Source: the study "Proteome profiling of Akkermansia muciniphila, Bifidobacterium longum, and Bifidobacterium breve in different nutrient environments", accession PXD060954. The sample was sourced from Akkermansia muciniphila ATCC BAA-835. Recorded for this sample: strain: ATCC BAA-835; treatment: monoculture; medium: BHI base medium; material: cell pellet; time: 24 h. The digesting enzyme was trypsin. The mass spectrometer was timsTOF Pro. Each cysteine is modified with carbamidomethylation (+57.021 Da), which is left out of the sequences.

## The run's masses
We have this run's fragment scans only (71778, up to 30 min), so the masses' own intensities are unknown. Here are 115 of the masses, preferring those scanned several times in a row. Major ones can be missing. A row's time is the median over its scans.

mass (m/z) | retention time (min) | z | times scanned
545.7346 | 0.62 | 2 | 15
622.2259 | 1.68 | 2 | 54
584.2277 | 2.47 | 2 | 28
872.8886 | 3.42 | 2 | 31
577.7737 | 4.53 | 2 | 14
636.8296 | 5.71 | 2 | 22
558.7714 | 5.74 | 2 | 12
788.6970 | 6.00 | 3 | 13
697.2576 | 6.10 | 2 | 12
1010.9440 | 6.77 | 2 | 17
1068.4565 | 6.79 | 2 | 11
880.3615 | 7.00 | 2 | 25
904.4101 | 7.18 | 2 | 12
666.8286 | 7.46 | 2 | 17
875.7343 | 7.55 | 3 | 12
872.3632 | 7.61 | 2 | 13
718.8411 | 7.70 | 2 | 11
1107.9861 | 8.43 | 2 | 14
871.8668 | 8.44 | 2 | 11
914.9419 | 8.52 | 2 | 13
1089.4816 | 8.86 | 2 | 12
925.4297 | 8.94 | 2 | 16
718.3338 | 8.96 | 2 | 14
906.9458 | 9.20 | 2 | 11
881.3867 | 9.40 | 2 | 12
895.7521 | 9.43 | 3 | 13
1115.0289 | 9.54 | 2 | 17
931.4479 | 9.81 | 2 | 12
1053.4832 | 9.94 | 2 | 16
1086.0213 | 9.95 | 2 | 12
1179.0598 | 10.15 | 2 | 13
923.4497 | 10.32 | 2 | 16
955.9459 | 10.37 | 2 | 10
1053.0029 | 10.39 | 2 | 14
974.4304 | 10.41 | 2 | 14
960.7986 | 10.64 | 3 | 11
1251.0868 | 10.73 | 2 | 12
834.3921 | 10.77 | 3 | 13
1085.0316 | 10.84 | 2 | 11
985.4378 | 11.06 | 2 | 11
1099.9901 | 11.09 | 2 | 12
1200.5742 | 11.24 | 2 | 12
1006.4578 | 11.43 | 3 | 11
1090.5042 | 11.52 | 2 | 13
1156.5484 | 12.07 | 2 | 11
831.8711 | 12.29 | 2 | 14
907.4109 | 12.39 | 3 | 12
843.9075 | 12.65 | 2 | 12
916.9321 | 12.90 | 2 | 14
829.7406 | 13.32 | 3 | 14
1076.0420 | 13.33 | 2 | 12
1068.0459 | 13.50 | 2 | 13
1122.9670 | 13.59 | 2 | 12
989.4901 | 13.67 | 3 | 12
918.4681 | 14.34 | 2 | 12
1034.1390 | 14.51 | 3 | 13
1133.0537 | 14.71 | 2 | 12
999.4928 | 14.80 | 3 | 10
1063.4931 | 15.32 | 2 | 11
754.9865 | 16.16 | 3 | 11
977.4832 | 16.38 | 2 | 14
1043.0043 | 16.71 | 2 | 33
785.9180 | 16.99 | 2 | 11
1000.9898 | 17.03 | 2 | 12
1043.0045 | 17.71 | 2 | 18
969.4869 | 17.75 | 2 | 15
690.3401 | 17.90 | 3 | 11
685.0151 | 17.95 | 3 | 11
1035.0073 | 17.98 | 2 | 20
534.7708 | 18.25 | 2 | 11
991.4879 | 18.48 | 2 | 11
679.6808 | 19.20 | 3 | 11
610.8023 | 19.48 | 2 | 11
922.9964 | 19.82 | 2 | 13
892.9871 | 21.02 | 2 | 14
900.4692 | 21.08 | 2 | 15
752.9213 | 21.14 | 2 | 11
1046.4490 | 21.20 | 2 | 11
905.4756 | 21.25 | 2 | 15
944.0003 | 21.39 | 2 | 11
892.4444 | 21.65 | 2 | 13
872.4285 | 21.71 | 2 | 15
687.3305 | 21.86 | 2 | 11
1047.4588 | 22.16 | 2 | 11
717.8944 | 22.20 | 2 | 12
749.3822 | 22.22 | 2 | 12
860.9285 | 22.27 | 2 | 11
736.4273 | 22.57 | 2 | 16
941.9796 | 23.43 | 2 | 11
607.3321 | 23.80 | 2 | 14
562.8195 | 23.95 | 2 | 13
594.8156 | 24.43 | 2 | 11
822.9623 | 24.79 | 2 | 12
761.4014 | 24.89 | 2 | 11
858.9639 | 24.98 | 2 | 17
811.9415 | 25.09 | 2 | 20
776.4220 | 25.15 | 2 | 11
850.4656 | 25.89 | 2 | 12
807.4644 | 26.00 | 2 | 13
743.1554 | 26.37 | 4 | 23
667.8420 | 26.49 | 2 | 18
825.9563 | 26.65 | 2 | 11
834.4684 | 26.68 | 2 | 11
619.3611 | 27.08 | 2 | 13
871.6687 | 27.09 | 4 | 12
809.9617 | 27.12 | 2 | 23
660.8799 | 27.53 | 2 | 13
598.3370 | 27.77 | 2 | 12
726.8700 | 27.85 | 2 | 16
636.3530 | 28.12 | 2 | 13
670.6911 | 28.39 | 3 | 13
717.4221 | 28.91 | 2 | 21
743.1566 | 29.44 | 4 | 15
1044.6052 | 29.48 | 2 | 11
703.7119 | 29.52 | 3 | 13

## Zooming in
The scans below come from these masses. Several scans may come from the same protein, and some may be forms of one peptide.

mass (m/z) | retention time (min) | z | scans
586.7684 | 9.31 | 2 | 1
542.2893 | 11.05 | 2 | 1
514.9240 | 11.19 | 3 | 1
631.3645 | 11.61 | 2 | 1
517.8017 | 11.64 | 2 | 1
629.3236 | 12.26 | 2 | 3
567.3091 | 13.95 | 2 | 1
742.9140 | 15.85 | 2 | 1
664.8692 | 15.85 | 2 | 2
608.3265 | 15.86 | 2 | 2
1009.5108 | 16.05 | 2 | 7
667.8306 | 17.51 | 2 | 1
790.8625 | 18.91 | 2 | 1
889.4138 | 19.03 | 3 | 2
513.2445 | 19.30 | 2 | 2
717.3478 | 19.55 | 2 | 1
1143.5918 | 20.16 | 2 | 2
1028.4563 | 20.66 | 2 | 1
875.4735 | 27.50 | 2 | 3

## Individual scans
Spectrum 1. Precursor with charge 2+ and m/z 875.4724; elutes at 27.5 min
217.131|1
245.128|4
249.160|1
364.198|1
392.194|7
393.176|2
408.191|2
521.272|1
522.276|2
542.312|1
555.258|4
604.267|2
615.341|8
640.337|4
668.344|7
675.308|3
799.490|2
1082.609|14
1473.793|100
Putative peptide: YIPFFPDAPLTVLEK
Confidence in the match: probable, 90%
Matched peaks:
245.128  PF internal
249.160  a2
392.194  PFF internal
521.272  b4
615.341  y11++
668.344  b5
675.308  PFFPDA internal
799.490  y7
1082.609  y10
1473.793  y13

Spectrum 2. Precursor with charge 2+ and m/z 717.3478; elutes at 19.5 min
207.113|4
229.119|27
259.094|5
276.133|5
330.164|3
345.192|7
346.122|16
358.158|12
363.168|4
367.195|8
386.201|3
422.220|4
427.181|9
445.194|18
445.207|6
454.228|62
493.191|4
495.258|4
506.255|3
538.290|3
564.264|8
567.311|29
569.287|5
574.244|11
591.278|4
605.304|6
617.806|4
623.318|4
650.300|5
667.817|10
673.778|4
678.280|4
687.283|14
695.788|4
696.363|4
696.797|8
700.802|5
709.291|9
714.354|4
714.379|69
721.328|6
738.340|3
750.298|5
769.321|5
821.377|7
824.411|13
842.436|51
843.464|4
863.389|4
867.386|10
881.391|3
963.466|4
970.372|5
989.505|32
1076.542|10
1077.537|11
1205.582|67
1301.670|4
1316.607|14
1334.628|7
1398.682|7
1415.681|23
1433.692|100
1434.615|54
Putative peptide: VEESFQFLSYGK
Confidence in the match: confident, 99%
Matched peaks:
229.119  b2
259.094  EE internal
276.133  FQ internal
330.164  a3
346.122  EES internal
358.158  b3
363.168  SFQ internal
367.195  y3
427.181  b4-H2O
445.194  b4
454.228  y4
493.191  EESF internal
495.258  y8++
567.311  y5
574.244  b5-H2O
667.817  y11++
696.363  y6-H2O
714.379  y6
842.436  y7
867.386  b7
989.505  y8
1076.542  y9
1077.537  y9 iso1
1205.582  y10
1316.607  y11-H2O
1334.628  y11
1433.692  prec

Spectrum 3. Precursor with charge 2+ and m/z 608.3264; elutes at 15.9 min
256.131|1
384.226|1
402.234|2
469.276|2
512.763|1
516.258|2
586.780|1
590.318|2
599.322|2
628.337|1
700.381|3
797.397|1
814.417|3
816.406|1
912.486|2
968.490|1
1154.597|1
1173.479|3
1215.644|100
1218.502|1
Putative peptide: FRPDIANPGTK
Confidence in the match: probable, 90%
Matched peaks:
384.226  y4-H2O
402.234  y4
516.258  b4
599.322  prec-H2O++
700.381  b6
797.397  b7-NH3
814.417  b7
912.486  y9
968.490  b9
1215.644  prec

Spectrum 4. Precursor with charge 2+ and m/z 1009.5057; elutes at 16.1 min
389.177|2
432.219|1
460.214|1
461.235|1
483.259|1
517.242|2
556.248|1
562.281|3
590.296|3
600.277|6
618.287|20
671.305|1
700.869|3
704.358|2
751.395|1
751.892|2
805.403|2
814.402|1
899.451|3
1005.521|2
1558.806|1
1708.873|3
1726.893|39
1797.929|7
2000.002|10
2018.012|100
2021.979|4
Putative peptide: GYAPAGTPVQASITAATADGAK
Confidence in the match: confident, 99%
Matched peaks:
389.177  b4
460.214  b5
461.235  y5
517.242  b6
562.281  y6
590.296  a7
600.277  b7-H2O
618.287  b7
700.869  y15++
704.358  y8
751.395  y16++
751.892  y16++ iso1
805.403  y9
814.402  b9
1005.521  y11
1558.806  y17
1708.873  y19-H2O
1726.893  y19
1797.929  y20
2018.012  prec

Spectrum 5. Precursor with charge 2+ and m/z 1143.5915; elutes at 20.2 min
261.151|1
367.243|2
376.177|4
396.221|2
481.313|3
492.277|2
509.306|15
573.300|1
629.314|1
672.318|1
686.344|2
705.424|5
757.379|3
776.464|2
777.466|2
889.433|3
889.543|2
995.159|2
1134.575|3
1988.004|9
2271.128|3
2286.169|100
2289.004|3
Putative peptide: LGQPIPVAIQADYYAGGPVN(+0.98)GGK
Confidence in the match: confident, 98%
Matched peaks:
261.151  y3
376.177  y4
396.221  b4
481.313  a5
492.277  b5-NH3
509.306  b5
629.314  y7
686.344  y8
705.424  b7
757.379  y9
776.464  b8
889.433  y18++
889.543  b9
1134.575  prec-H2O++
1988.004  y20
2286.169  prec

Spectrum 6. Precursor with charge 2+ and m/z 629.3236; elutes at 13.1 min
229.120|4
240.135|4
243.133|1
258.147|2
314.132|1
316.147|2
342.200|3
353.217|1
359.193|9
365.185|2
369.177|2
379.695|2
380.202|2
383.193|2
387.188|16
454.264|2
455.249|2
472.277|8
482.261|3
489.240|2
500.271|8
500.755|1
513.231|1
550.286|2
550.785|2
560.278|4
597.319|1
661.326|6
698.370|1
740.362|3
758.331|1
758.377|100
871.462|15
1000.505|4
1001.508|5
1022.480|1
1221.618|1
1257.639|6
Putative peptide: ASVELPTAQDAR
Confidence in the match: confident, 99%
Matched peaks:
229.120  VE internal
240.135  b3-H2O
243.133  EL internal
258.147  b3
316.147  SVE internal
342.200  VEL internal
359.193  a4
369.177  b4-H2O
379.695  y7++
387.188  b4
472.277  a5
482.261  b5-H2O
489.240  y4
500.271  b5
500.755  y9++
513.231  PTAQD internal
550.286  y10++
550.785  y10++ iso1
560.278  y5
597.319  b6
661.326  y6
698.370  b7
740.362  y7-H2O
758.377  y7
871.462  y8
1000.505  y9
1001.508  y9 iso1
1257.639  prec

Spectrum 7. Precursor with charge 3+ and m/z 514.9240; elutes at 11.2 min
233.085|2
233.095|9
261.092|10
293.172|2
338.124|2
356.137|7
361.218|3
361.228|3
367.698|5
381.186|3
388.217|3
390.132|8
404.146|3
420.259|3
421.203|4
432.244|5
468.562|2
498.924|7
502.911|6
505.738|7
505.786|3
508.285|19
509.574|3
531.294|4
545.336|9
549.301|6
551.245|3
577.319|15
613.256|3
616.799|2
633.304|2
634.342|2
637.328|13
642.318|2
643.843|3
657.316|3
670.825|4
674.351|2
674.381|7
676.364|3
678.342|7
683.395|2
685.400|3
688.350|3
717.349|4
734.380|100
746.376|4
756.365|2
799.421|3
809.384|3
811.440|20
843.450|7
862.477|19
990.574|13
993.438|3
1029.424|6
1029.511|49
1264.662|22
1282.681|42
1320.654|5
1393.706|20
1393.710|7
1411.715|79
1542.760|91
Putative peptide: MEEYKKPEFSVR
Confidence in the match: confident, 99%
Matched peaks:
233.095  a2
261.092  b2
361.218  y3
367.698  y6++
390.132  b3
420.259  YKK internal
508.285  y4
549.301  EYKK internal
577.319  y9++
637.328  y5
717.349  y6-NH3
734.380  y6
809.384  b6
862.477  y7
990.574  y8
1264.662  y10-H2O
1282.681  y10
1393.710  y11-H2O
1411.715  y11
1542.760  prec

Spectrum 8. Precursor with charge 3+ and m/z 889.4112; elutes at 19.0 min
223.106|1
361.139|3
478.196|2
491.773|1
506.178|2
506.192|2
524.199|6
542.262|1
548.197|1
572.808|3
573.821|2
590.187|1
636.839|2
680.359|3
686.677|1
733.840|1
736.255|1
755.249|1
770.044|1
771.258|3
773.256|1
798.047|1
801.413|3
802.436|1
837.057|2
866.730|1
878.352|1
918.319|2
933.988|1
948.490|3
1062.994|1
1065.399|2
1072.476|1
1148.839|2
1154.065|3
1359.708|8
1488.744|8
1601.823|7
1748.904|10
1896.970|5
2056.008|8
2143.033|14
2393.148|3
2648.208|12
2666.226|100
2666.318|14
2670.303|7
Putative peptide: ASDSYSCFFLESQPVYRPGQTAR
Confidence in the match: confident, 99%
Matched peaks:
361.139  b4
506.192  b5-H2O
524.199  b5
572.808  y10++
636.839  y11++
680.359  y12++
771.258  b7
801.413  y14++
918.319  b8
948.490  y8
1065.399  b9
1359.708  y12
1488.744  y13
1601.823  y14
1748.904  y15
2056.008  y17
2143.033  y18
2393.148  y20
2666.226  prec

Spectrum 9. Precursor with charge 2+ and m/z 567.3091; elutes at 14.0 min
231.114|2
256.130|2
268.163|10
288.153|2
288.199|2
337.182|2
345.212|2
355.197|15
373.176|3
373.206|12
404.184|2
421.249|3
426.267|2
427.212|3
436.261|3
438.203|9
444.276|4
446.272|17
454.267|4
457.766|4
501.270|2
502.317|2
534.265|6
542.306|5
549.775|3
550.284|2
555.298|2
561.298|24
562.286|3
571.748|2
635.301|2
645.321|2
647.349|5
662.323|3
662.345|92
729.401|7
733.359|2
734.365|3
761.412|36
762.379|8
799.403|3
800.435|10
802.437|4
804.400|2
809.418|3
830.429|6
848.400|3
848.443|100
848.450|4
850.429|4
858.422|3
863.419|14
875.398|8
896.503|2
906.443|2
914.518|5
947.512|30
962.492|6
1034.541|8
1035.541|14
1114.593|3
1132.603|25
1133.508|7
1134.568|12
Putative peptide: VSVSVTDASLR
Confidence in the match: confident, 99%
Matched peaks:
268.163  b3-H2O
288.153  SVT internal
288.199  y2
345.212  a4
355.197  b4-H2O
373.206  b4
446.272  y4
454.267  b5-H2O
561.298  y5
645.321  y6-NH3
662.345  y6
761.412  y7
830.429  y8-H2O
848.450  y8
947.512  y9
1034.541  y10

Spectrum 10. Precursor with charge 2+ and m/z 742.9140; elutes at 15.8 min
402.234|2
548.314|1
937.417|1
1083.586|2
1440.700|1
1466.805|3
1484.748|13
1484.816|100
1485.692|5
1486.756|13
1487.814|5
Putative peptide: GVLFRPDIANPGTK
Confidence in the match: possible, 60%
Matched peaks:
402.234  y4
1083.586  b10
1484.816  prec

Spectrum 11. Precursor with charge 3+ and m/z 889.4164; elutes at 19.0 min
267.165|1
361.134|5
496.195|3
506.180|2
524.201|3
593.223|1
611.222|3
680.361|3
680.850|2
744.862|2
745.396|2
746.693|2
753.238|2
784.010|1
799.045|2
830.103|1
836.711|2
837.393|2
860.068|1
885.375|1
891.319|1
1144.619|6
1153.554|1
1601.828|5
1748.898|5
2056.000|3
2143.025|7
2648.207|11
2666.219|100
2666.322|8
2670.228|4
Same precursor as scan 8 and at about the same time. Shared peaks include scan 8's b4, b5, y12++, y14, y15, y17 and y18.
Putative peptide: ASDSYSCFFLESQPVYRPGQTAR
Confidence in the match: probable, 90%
Matched peaks:
361.134  b4
506.180  b5-H2O
524.201  b5
593.223  b6-H2O
611.222  b6
680.361  y12++
753.238  b7-H2O
1144.619  y10
1153.554  y19++
1601.828  y14
1748.898  y15
2056.000  y17
2143.025  y18
2666.219  prec

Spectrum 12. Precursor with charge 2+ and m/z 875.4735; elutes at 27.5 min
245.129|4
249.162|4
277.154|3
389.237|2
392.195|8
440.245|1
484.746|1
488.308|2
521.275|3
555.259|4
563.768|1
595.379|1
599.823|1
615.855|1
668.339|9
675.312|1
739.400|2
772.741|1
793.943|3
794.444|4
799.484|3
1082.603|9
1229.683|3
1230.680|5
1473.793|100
The same precursor as scan 1 and at about the same time. Recurring here: that scan's b4, b5, y7, y10 and y13.
Putative peptide: YIPFFPDAPLTVLEK
Confidence in the match: confident, 99%
Matched peaks:
245.129  PF internal
249.162  a2
277.154  b2
389.237  y3
392.195  PFF internal
488.308  y4
521.275  b4
668.339  b5
675.312  PFFPDA internal
793.943  y14++
794.444  y14++ iso1
799.484  y7
1082.603  y10
1229.683  y11
1473.793  y13

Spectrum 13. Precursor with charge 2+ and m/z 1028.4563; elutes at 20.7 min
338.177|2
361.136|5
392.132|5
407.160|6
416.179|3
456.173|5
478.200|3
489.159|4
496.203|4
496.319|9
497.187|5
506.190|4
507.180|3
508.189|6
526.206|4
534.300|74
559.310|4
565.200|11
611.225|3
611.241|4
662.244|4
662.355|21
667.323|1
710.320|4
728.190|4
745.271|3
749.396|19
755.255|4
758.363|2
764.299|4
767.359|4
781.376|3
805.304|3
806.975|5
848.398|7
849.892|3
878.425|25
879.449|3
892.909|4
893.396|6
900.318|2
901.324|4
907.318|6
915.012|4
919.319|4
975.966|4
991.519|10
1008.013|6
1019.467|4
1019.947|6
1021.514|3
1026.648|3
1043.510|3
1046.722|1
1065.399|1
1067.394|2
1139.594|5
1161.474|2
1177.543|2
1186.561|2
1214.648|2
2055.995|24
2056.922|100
Compared with scan 8, the neutral mass is about 610.31 Da lighter. Shared peaks include that scan's b4 and b9. Moved by the same mass: scan 8's y8 to 338.177 (y2 here), y12 to 749.396 (y6 here), y13 to 878.425 (y7 here), y14 to 991.519 (y8 here).
Putative peptide: ASDSYSCFFLESQPVYR
Confidence in the match: confident, 99%
Matched peaks:
338.177  y2
361.136  b4
506.190  b5-H2O
534.300  y4
611.225  b6
662.355  y5
749.396  y6
758.363  y12-NH3++
848.398  y13++
878.425  y7
900.318  b8-H2O
991.519  y8
1019.467  prec-H2O++
1019.947  prec-NH3++
1065.399  b9

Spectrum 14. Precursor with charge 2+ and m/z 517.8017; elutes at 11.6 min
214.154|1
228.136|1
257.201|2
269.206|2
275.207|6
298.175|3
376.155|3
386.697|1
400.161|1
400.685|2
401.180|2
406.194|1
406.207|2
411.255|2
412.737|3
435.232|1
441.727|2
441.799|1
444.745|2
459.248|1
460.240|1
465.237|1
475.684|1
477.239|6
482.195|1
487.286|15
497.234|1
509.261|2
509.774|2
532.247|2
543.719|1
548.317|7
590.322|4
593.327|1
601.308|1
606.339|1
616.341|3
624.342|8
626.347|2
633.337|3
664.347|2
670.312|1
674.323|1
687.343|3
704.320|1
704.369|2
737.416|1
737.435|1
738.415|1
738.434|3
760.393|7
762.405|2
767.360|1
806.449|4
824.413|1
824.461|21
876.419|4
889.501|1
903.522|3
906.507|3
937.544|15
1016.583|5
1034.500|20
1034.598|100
Putative peptide: PLSIHPDKK
Confidence in the match: confident, 99%
Matched peaks:
275.207  y2
298.175  b3
411.255  b4
412.737  y7++
435.232  SIHP internal
444.745  b8++
487.286  y4
548.317  b5
606.339  y5-H2O
624.342  y5
737.435  y6
760.393  b7
806.449  y7-H2O
824.461  y7
937.544  y8
1034.598  prec

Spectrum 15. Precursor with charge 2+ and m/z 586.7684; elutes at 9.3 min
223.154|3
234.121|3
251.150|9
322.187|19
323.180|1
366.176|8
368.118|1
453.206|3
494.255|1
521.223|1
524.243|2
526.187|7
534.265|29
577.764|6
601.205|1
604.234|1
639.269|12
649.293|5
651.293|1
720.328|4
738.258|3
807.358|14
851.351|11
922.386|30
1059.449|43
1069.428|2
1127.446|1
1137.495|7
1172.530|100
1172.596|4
Putative peptide: LHDSADPDFR
Confidence in the match: confident, 99%
Matched peaks:
223.154  a2
251.150  b2
322.187  y2
366.176  b3
453.206  b4
521.223  y9-H2O++
524.243  b5
534.265  y4
577.764  prec-H2O++
639.269  b6
649.293  y5
720.328  y6
807.358  y7
851.351  b8
922.386  y8
1059.449  y9
1172.530  prec

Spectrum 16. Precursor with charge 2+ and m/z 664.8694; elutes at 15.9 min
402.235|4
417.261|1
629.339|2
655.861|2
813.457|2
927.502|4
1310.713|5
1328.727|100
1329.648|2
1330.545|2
Compared with scan 3, the neutral mass is about 113.09 Da heavier. Recurring here: scan 3's y4. Shifted by that mass: that scan's b4 to 629.339 (b5 here), b6 to 813.457 (b7 here), b7 to 927.502 (b8 here).
Putative peptide: LFRPDIANPGTK
Confidence in the match: probable, 90%
Matched peaks:
402.235  y4
417.261  b3
629.339  b5
655.861  prec-H2O++
813.457  b7
927.502  b8
1328.727  prec

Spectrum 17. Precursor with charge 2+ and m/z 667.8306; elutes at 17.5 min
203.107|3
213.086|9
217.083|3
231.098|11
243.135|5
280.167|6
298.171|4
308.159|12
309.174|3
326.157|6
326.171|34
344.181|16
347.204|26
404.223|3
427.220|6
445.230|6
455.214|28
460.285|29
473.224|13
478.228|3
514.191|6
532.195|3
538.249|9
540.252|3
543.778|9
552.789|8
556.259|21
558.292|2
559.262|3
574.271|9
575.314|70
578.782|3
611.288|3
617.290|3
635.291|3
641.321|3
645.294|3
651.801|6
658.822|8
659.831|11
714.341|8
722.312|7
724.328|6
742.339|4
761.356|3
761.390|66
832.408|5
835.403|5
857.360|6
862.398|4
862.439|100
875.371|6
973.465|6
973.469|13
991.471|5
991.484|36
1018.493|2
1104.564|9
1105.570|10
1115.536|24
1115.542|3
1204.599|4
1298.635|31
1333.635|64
Putative peptide: ETLETWDIATR
Confidence in the match: confident, 99%
Matched peaks:
213.086  b2-H2O
231.098  b2
243.135  LE internal
326.171  b3-H2O
344.181  b3
347.204  y3
445.230  a4
455.214  b4-H2O
460.285  y4
473.224  b4
543.778  y9-H2O++
552.789  y9++
556.259  b5-H2O
558.292  y5-NH3
574.271  b5
575.314  y5
658.822  prec-H2O++
742.339  b6-H2O
761.390  y6
857.360  b7-H2O
862.439  y7
875.371  b7
973.469  y8-H2O
991.484  y8
1104.564  y9
1105.570  y9 iso1

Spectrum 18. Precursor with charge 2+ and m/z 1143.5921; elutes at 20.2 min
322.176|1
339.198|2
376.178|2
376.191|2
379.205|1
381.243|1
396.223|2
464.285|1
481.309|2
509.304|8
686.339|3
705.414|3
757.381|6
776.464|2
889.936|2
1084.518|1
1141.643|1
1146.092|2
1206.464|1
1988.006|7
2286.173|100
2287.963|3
The same precursor as scan 5 and at about the same time. Recurring here: scan 5's b4, b5, b8, y4, y8, y9 and y20.
Putative peptide: LGQPIPVAIQADYYAGGPVN(+0.98)GGK
Confidence in the match: likely, 80%
Matched peaks:
376.178  y4
396.223  b4
481.309  a5
509.304  b5
686.339  y8
757.381  y9
776.464  b8
1988.006  y20
2286.173  prec

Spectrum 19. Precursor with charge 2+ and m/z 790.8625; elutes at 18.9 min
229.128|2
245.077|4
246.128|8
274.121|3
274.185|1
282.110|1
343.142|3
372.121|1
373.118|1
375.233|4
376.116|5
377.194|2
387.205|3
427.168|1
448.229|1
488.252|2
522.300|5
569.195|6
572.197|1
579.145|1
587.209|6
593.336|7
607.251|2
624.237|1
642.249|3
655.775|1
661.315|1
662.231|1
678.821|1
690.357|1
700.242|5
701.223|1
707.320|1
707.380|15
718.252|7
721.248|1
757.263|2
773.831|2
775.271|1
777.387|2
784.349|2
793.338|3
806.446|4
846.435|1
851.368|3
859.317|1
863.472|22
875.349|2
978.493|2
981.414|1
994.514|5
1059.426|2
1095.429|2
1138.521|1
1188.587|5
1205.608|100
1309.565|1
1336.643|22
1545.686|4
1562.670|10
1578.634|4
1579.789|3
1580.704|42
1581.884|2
Putative peptide: EDMPNMGVNAFTVR
Confidence in the match: confident, 99%
Matched peaks:
245.077  b2
274.185  y2
343.142  MPN internal
375.233  y3
376.116  b3
522.300  y4
569.195  b5-H2O
587.209  b5
593.336  y5
690.357  y6-NH3
700.242  b6-H2O
701.223  b6-NH3
707.380  y6
718.252  b6
757.263  b7-H2O
775.271  b7
806.446  y7
846.435  y8-NH3
863.472  y8
994.514  y9
1059.426  b10
1188.587  y11-NH3
1205.608  y11
1336.643  y12
1580.704  prec
Looks chimeric with: CILTDEGWCAMAR/2 at m/z 791.84, with b2 274.121, y3 377.194, b3 387.205, y4 448.229, b4 488.252, y9 1095.429, y11 1309.565

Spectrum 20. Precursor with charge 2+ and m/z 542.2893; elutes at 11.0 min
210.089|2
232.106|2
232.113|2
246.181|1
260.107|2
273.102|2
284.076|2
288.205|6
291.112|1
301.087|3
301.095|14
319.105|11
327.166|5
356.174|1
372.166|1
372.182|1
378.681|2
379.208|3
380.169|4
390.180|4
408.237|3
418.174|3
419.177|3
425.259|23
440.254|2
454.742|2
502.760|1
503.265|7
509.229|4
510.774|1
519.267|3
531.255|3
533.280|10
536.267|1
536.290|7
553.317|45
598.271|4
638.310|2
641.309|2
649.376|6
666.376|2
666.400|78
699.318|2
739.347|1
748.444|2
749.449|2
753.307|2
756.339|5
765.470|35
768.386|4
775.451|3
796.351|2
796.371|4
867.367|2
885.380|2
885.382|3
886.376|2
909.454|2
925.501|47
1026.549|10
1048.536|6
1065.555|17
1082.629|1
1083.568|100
Putative peptide: GTCVLQHIR
Confidence in the match: confident, 99%
Matched peaks:
260.107  CV internal
288.205  y2
291.112  a3
301.095  b3-H2O
319.105  b3
379.208  LQH internal
390.180  b7-NH3++
408.237  y3-NH3
418.174  b4
425.259  y3
454.742  y7-NH3++
503.265  a5
531.255  b5
533.280  prec-H2O++
536.290  y4-NH3
553.317  y4
641.309  b6-H2O
649.376  y5-NH3
666.400  y5
748.444  y6-NH3
765.470  y6
796.371  b7
909.454  b8
925.501  y7
1026.549  y8
1083.568  prec

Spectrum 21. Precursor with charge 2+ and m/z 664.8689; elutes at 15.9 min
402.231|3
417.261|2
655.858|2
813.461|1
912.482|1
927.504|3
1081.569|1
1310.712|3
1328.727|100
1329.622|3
Same precursor as scan 16 and at about the same time. Shared peaks include that scan's b3, b7, b8 and y4.
Putative peptide: LFRPDIANPGTK
Confidence in the match: probable, 90%
Matched peaks:
402.231  y4
417.261  b3
655.858  prec-H2O++
813.461  b7
912.482  y9
927.504  b8
1081.569  b10
1328.727  prec

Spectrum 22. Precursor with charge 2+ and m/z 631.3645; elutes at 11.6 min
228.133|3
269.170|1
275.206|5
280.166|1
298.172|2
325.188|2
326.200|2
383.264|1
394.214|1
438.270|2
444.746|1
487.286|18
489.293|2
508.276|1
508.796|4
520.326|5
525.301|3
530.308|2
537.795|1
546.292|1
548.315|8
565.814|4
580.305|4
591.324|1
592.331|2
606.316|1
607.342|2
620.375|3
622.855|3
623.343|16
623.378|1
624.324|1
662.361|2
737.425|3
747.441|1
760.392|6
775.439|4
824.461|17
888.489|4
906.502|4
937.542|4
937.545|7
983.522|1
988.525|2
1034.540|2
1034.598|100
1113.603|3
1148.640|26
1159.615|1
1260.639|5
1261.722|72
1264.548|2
Against scan 14, this peptide measures about 227.13 Da heavier. Recurring here: scan 14's y2, y4, y6, y7 and y8. Shifted by that mass: that scan's b3 to 525.301 (b5 here), b5 to 775.439 (b7 here).
Putative peptide: INPLSIHPDKK
Confidence in the match: confident, 99%
Matched peaks:
228.133  b2
275.206  y2
325.188  b3
438.270  b4
487.286  y4
508.276  b5-NH3
508.796  y9-H2O++
525.301  b5
548.315  PLSIH internal
565.814  y10-H2O++
620.375  b6-H2O
622.855  prec-NH3++
737.425  y6
775.439  b7
824.461  y7
937.545  y8
1034.598  y9
1148.640  y10
1261.722  prec

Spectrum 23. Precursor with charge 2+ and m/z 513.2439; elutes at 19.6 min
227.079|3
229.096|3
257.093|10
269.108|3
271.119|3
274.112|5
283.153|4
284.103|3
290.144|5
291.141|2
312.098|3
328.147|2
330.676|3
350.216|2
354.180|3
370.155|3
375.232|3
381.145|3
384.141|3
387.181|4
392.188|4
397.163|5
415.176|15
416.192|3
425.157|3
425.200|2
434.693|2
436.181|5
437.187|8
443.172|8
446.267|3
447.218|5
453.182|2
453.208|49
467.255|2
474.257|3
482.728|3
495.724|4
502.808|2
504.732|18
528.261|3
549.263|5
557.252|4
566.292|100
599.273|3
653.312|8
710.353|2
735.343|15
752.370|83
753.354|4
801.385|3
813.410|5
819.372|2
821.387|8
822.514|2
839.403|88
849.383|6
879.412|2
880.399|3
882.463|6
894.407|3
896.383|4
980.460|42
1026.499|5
Putative peptide: WSWLYDR
Confidence in the match: probable, 95%
Matched peaks:
290.144  y2
436.181  y3-NH3
453.208  y3
504.732  prec-NH3++
549.263  y4-NH3
566.292  y4
735.343  y5-NH3
752.370  y5
821.387  y6-H2O
839.403  y6

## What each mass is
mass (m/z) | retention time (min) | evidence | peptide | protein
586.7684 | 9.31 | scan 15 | LHDSADPDFR | Alpha-2-macroglobulin domain protein (B2ULJ9)
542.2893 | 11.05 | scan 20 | GTCVLQHIR | Alpha-2-macroglobulin domain protein (B2ULJ9)
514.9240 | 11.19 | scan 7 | MEEYKKPEFSVR | Alpha-2-macroglobulin domain protein (B2ULJ9)
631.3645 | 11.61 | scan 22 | INPLSIHPDKK | Alpha-2-macroglobulin domain protein (B2ULJ9)
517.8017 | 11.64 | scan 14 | PLSIHPDKK | Alpha-2-macroglobulin domain protein (B2ULJ9)
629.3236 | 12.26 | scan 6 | ASVELPTAQDAR | Alpha-2-macroglobulin domain protein (B2ULJ9)
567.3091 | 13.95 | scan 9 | VSVSVTDASLR | Alpha-2-macroglobulin domain protein (B2ULJ9)
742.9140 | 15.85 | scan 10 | GVLFRPDIANPGTK (uncertain) | Alpha-2-macroglobulin domain protein (B2ULJ9), if the peptide is right
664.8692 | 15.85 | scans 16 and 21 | LFRPDIANPGTK | Alpha-2-macroglobulin domain protein (B2ULJ9)
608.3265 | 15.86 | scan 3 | FRPDIANPGTK | Alpha-2-macroglobulin domain protein (B2ULJ9)
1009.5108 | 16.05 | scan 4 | GYAPAGTPVQASITAATADGAK | Alpha-2-macroglobulin domain protein (B2ULJ9)
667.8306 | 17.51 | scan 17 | ETLETWDIATR | Alpha-2-macroglobulin domain protein (B2ULJ9)
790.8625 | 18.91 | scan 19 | EDMPNMGVNAFTVR | Alpha-2-macroglobulin domain protein (B2ULJ9)
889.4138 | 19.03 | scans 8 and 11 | ASDSYSCFFLESQPVYRPGQTAR | Alpha-2-macroglobulin domain protein (B2ULJ9)
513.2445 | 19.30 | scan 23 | WSWLYDR | Alpha-2-macroglobulin domain protein (B2ULJ9)
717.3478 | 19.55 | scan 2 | VEESFQFLSYGK | Alpha-2-macroglobulin domain protein (B2ULJ9)
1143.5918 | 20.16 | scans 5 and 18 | LGQPIPVAIQADYYAGGPVN(+0.98)GGK | Alpha-2-macroglobulin domain protein (B2ULJ9)
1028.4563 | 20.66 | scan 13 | ASDSYSCFFLESQPVYR | Alpha-2-macroglobulin domain protein (B2ULJ9)
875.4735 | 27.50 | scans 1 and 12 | YIPFFPDAPLTVLEK | Alpha-2-macroglobulin domain protein (B2ULJ9)

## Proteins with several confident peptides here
- Scans 1, 2, 3, 4, 5, 6, 7, 8, 9, 11, 12, 13, 14, 15, 16, 17, 19, 20, 21, 22 and 23: 18 peptides of Alpha-2-macroglobulin domain protein (Amuc_1565, B2ULJ9). These scans cover residues 681-703, 708-719, 774-783, 791-802, 812-834, 854-860, 866-880, 890-901, 912-922, 946-967, 973-981, 987-997, 1028-1039, 1047-1057 and 1110-1123 of its 2125 residues. Scans 10 and 18 may belong here too.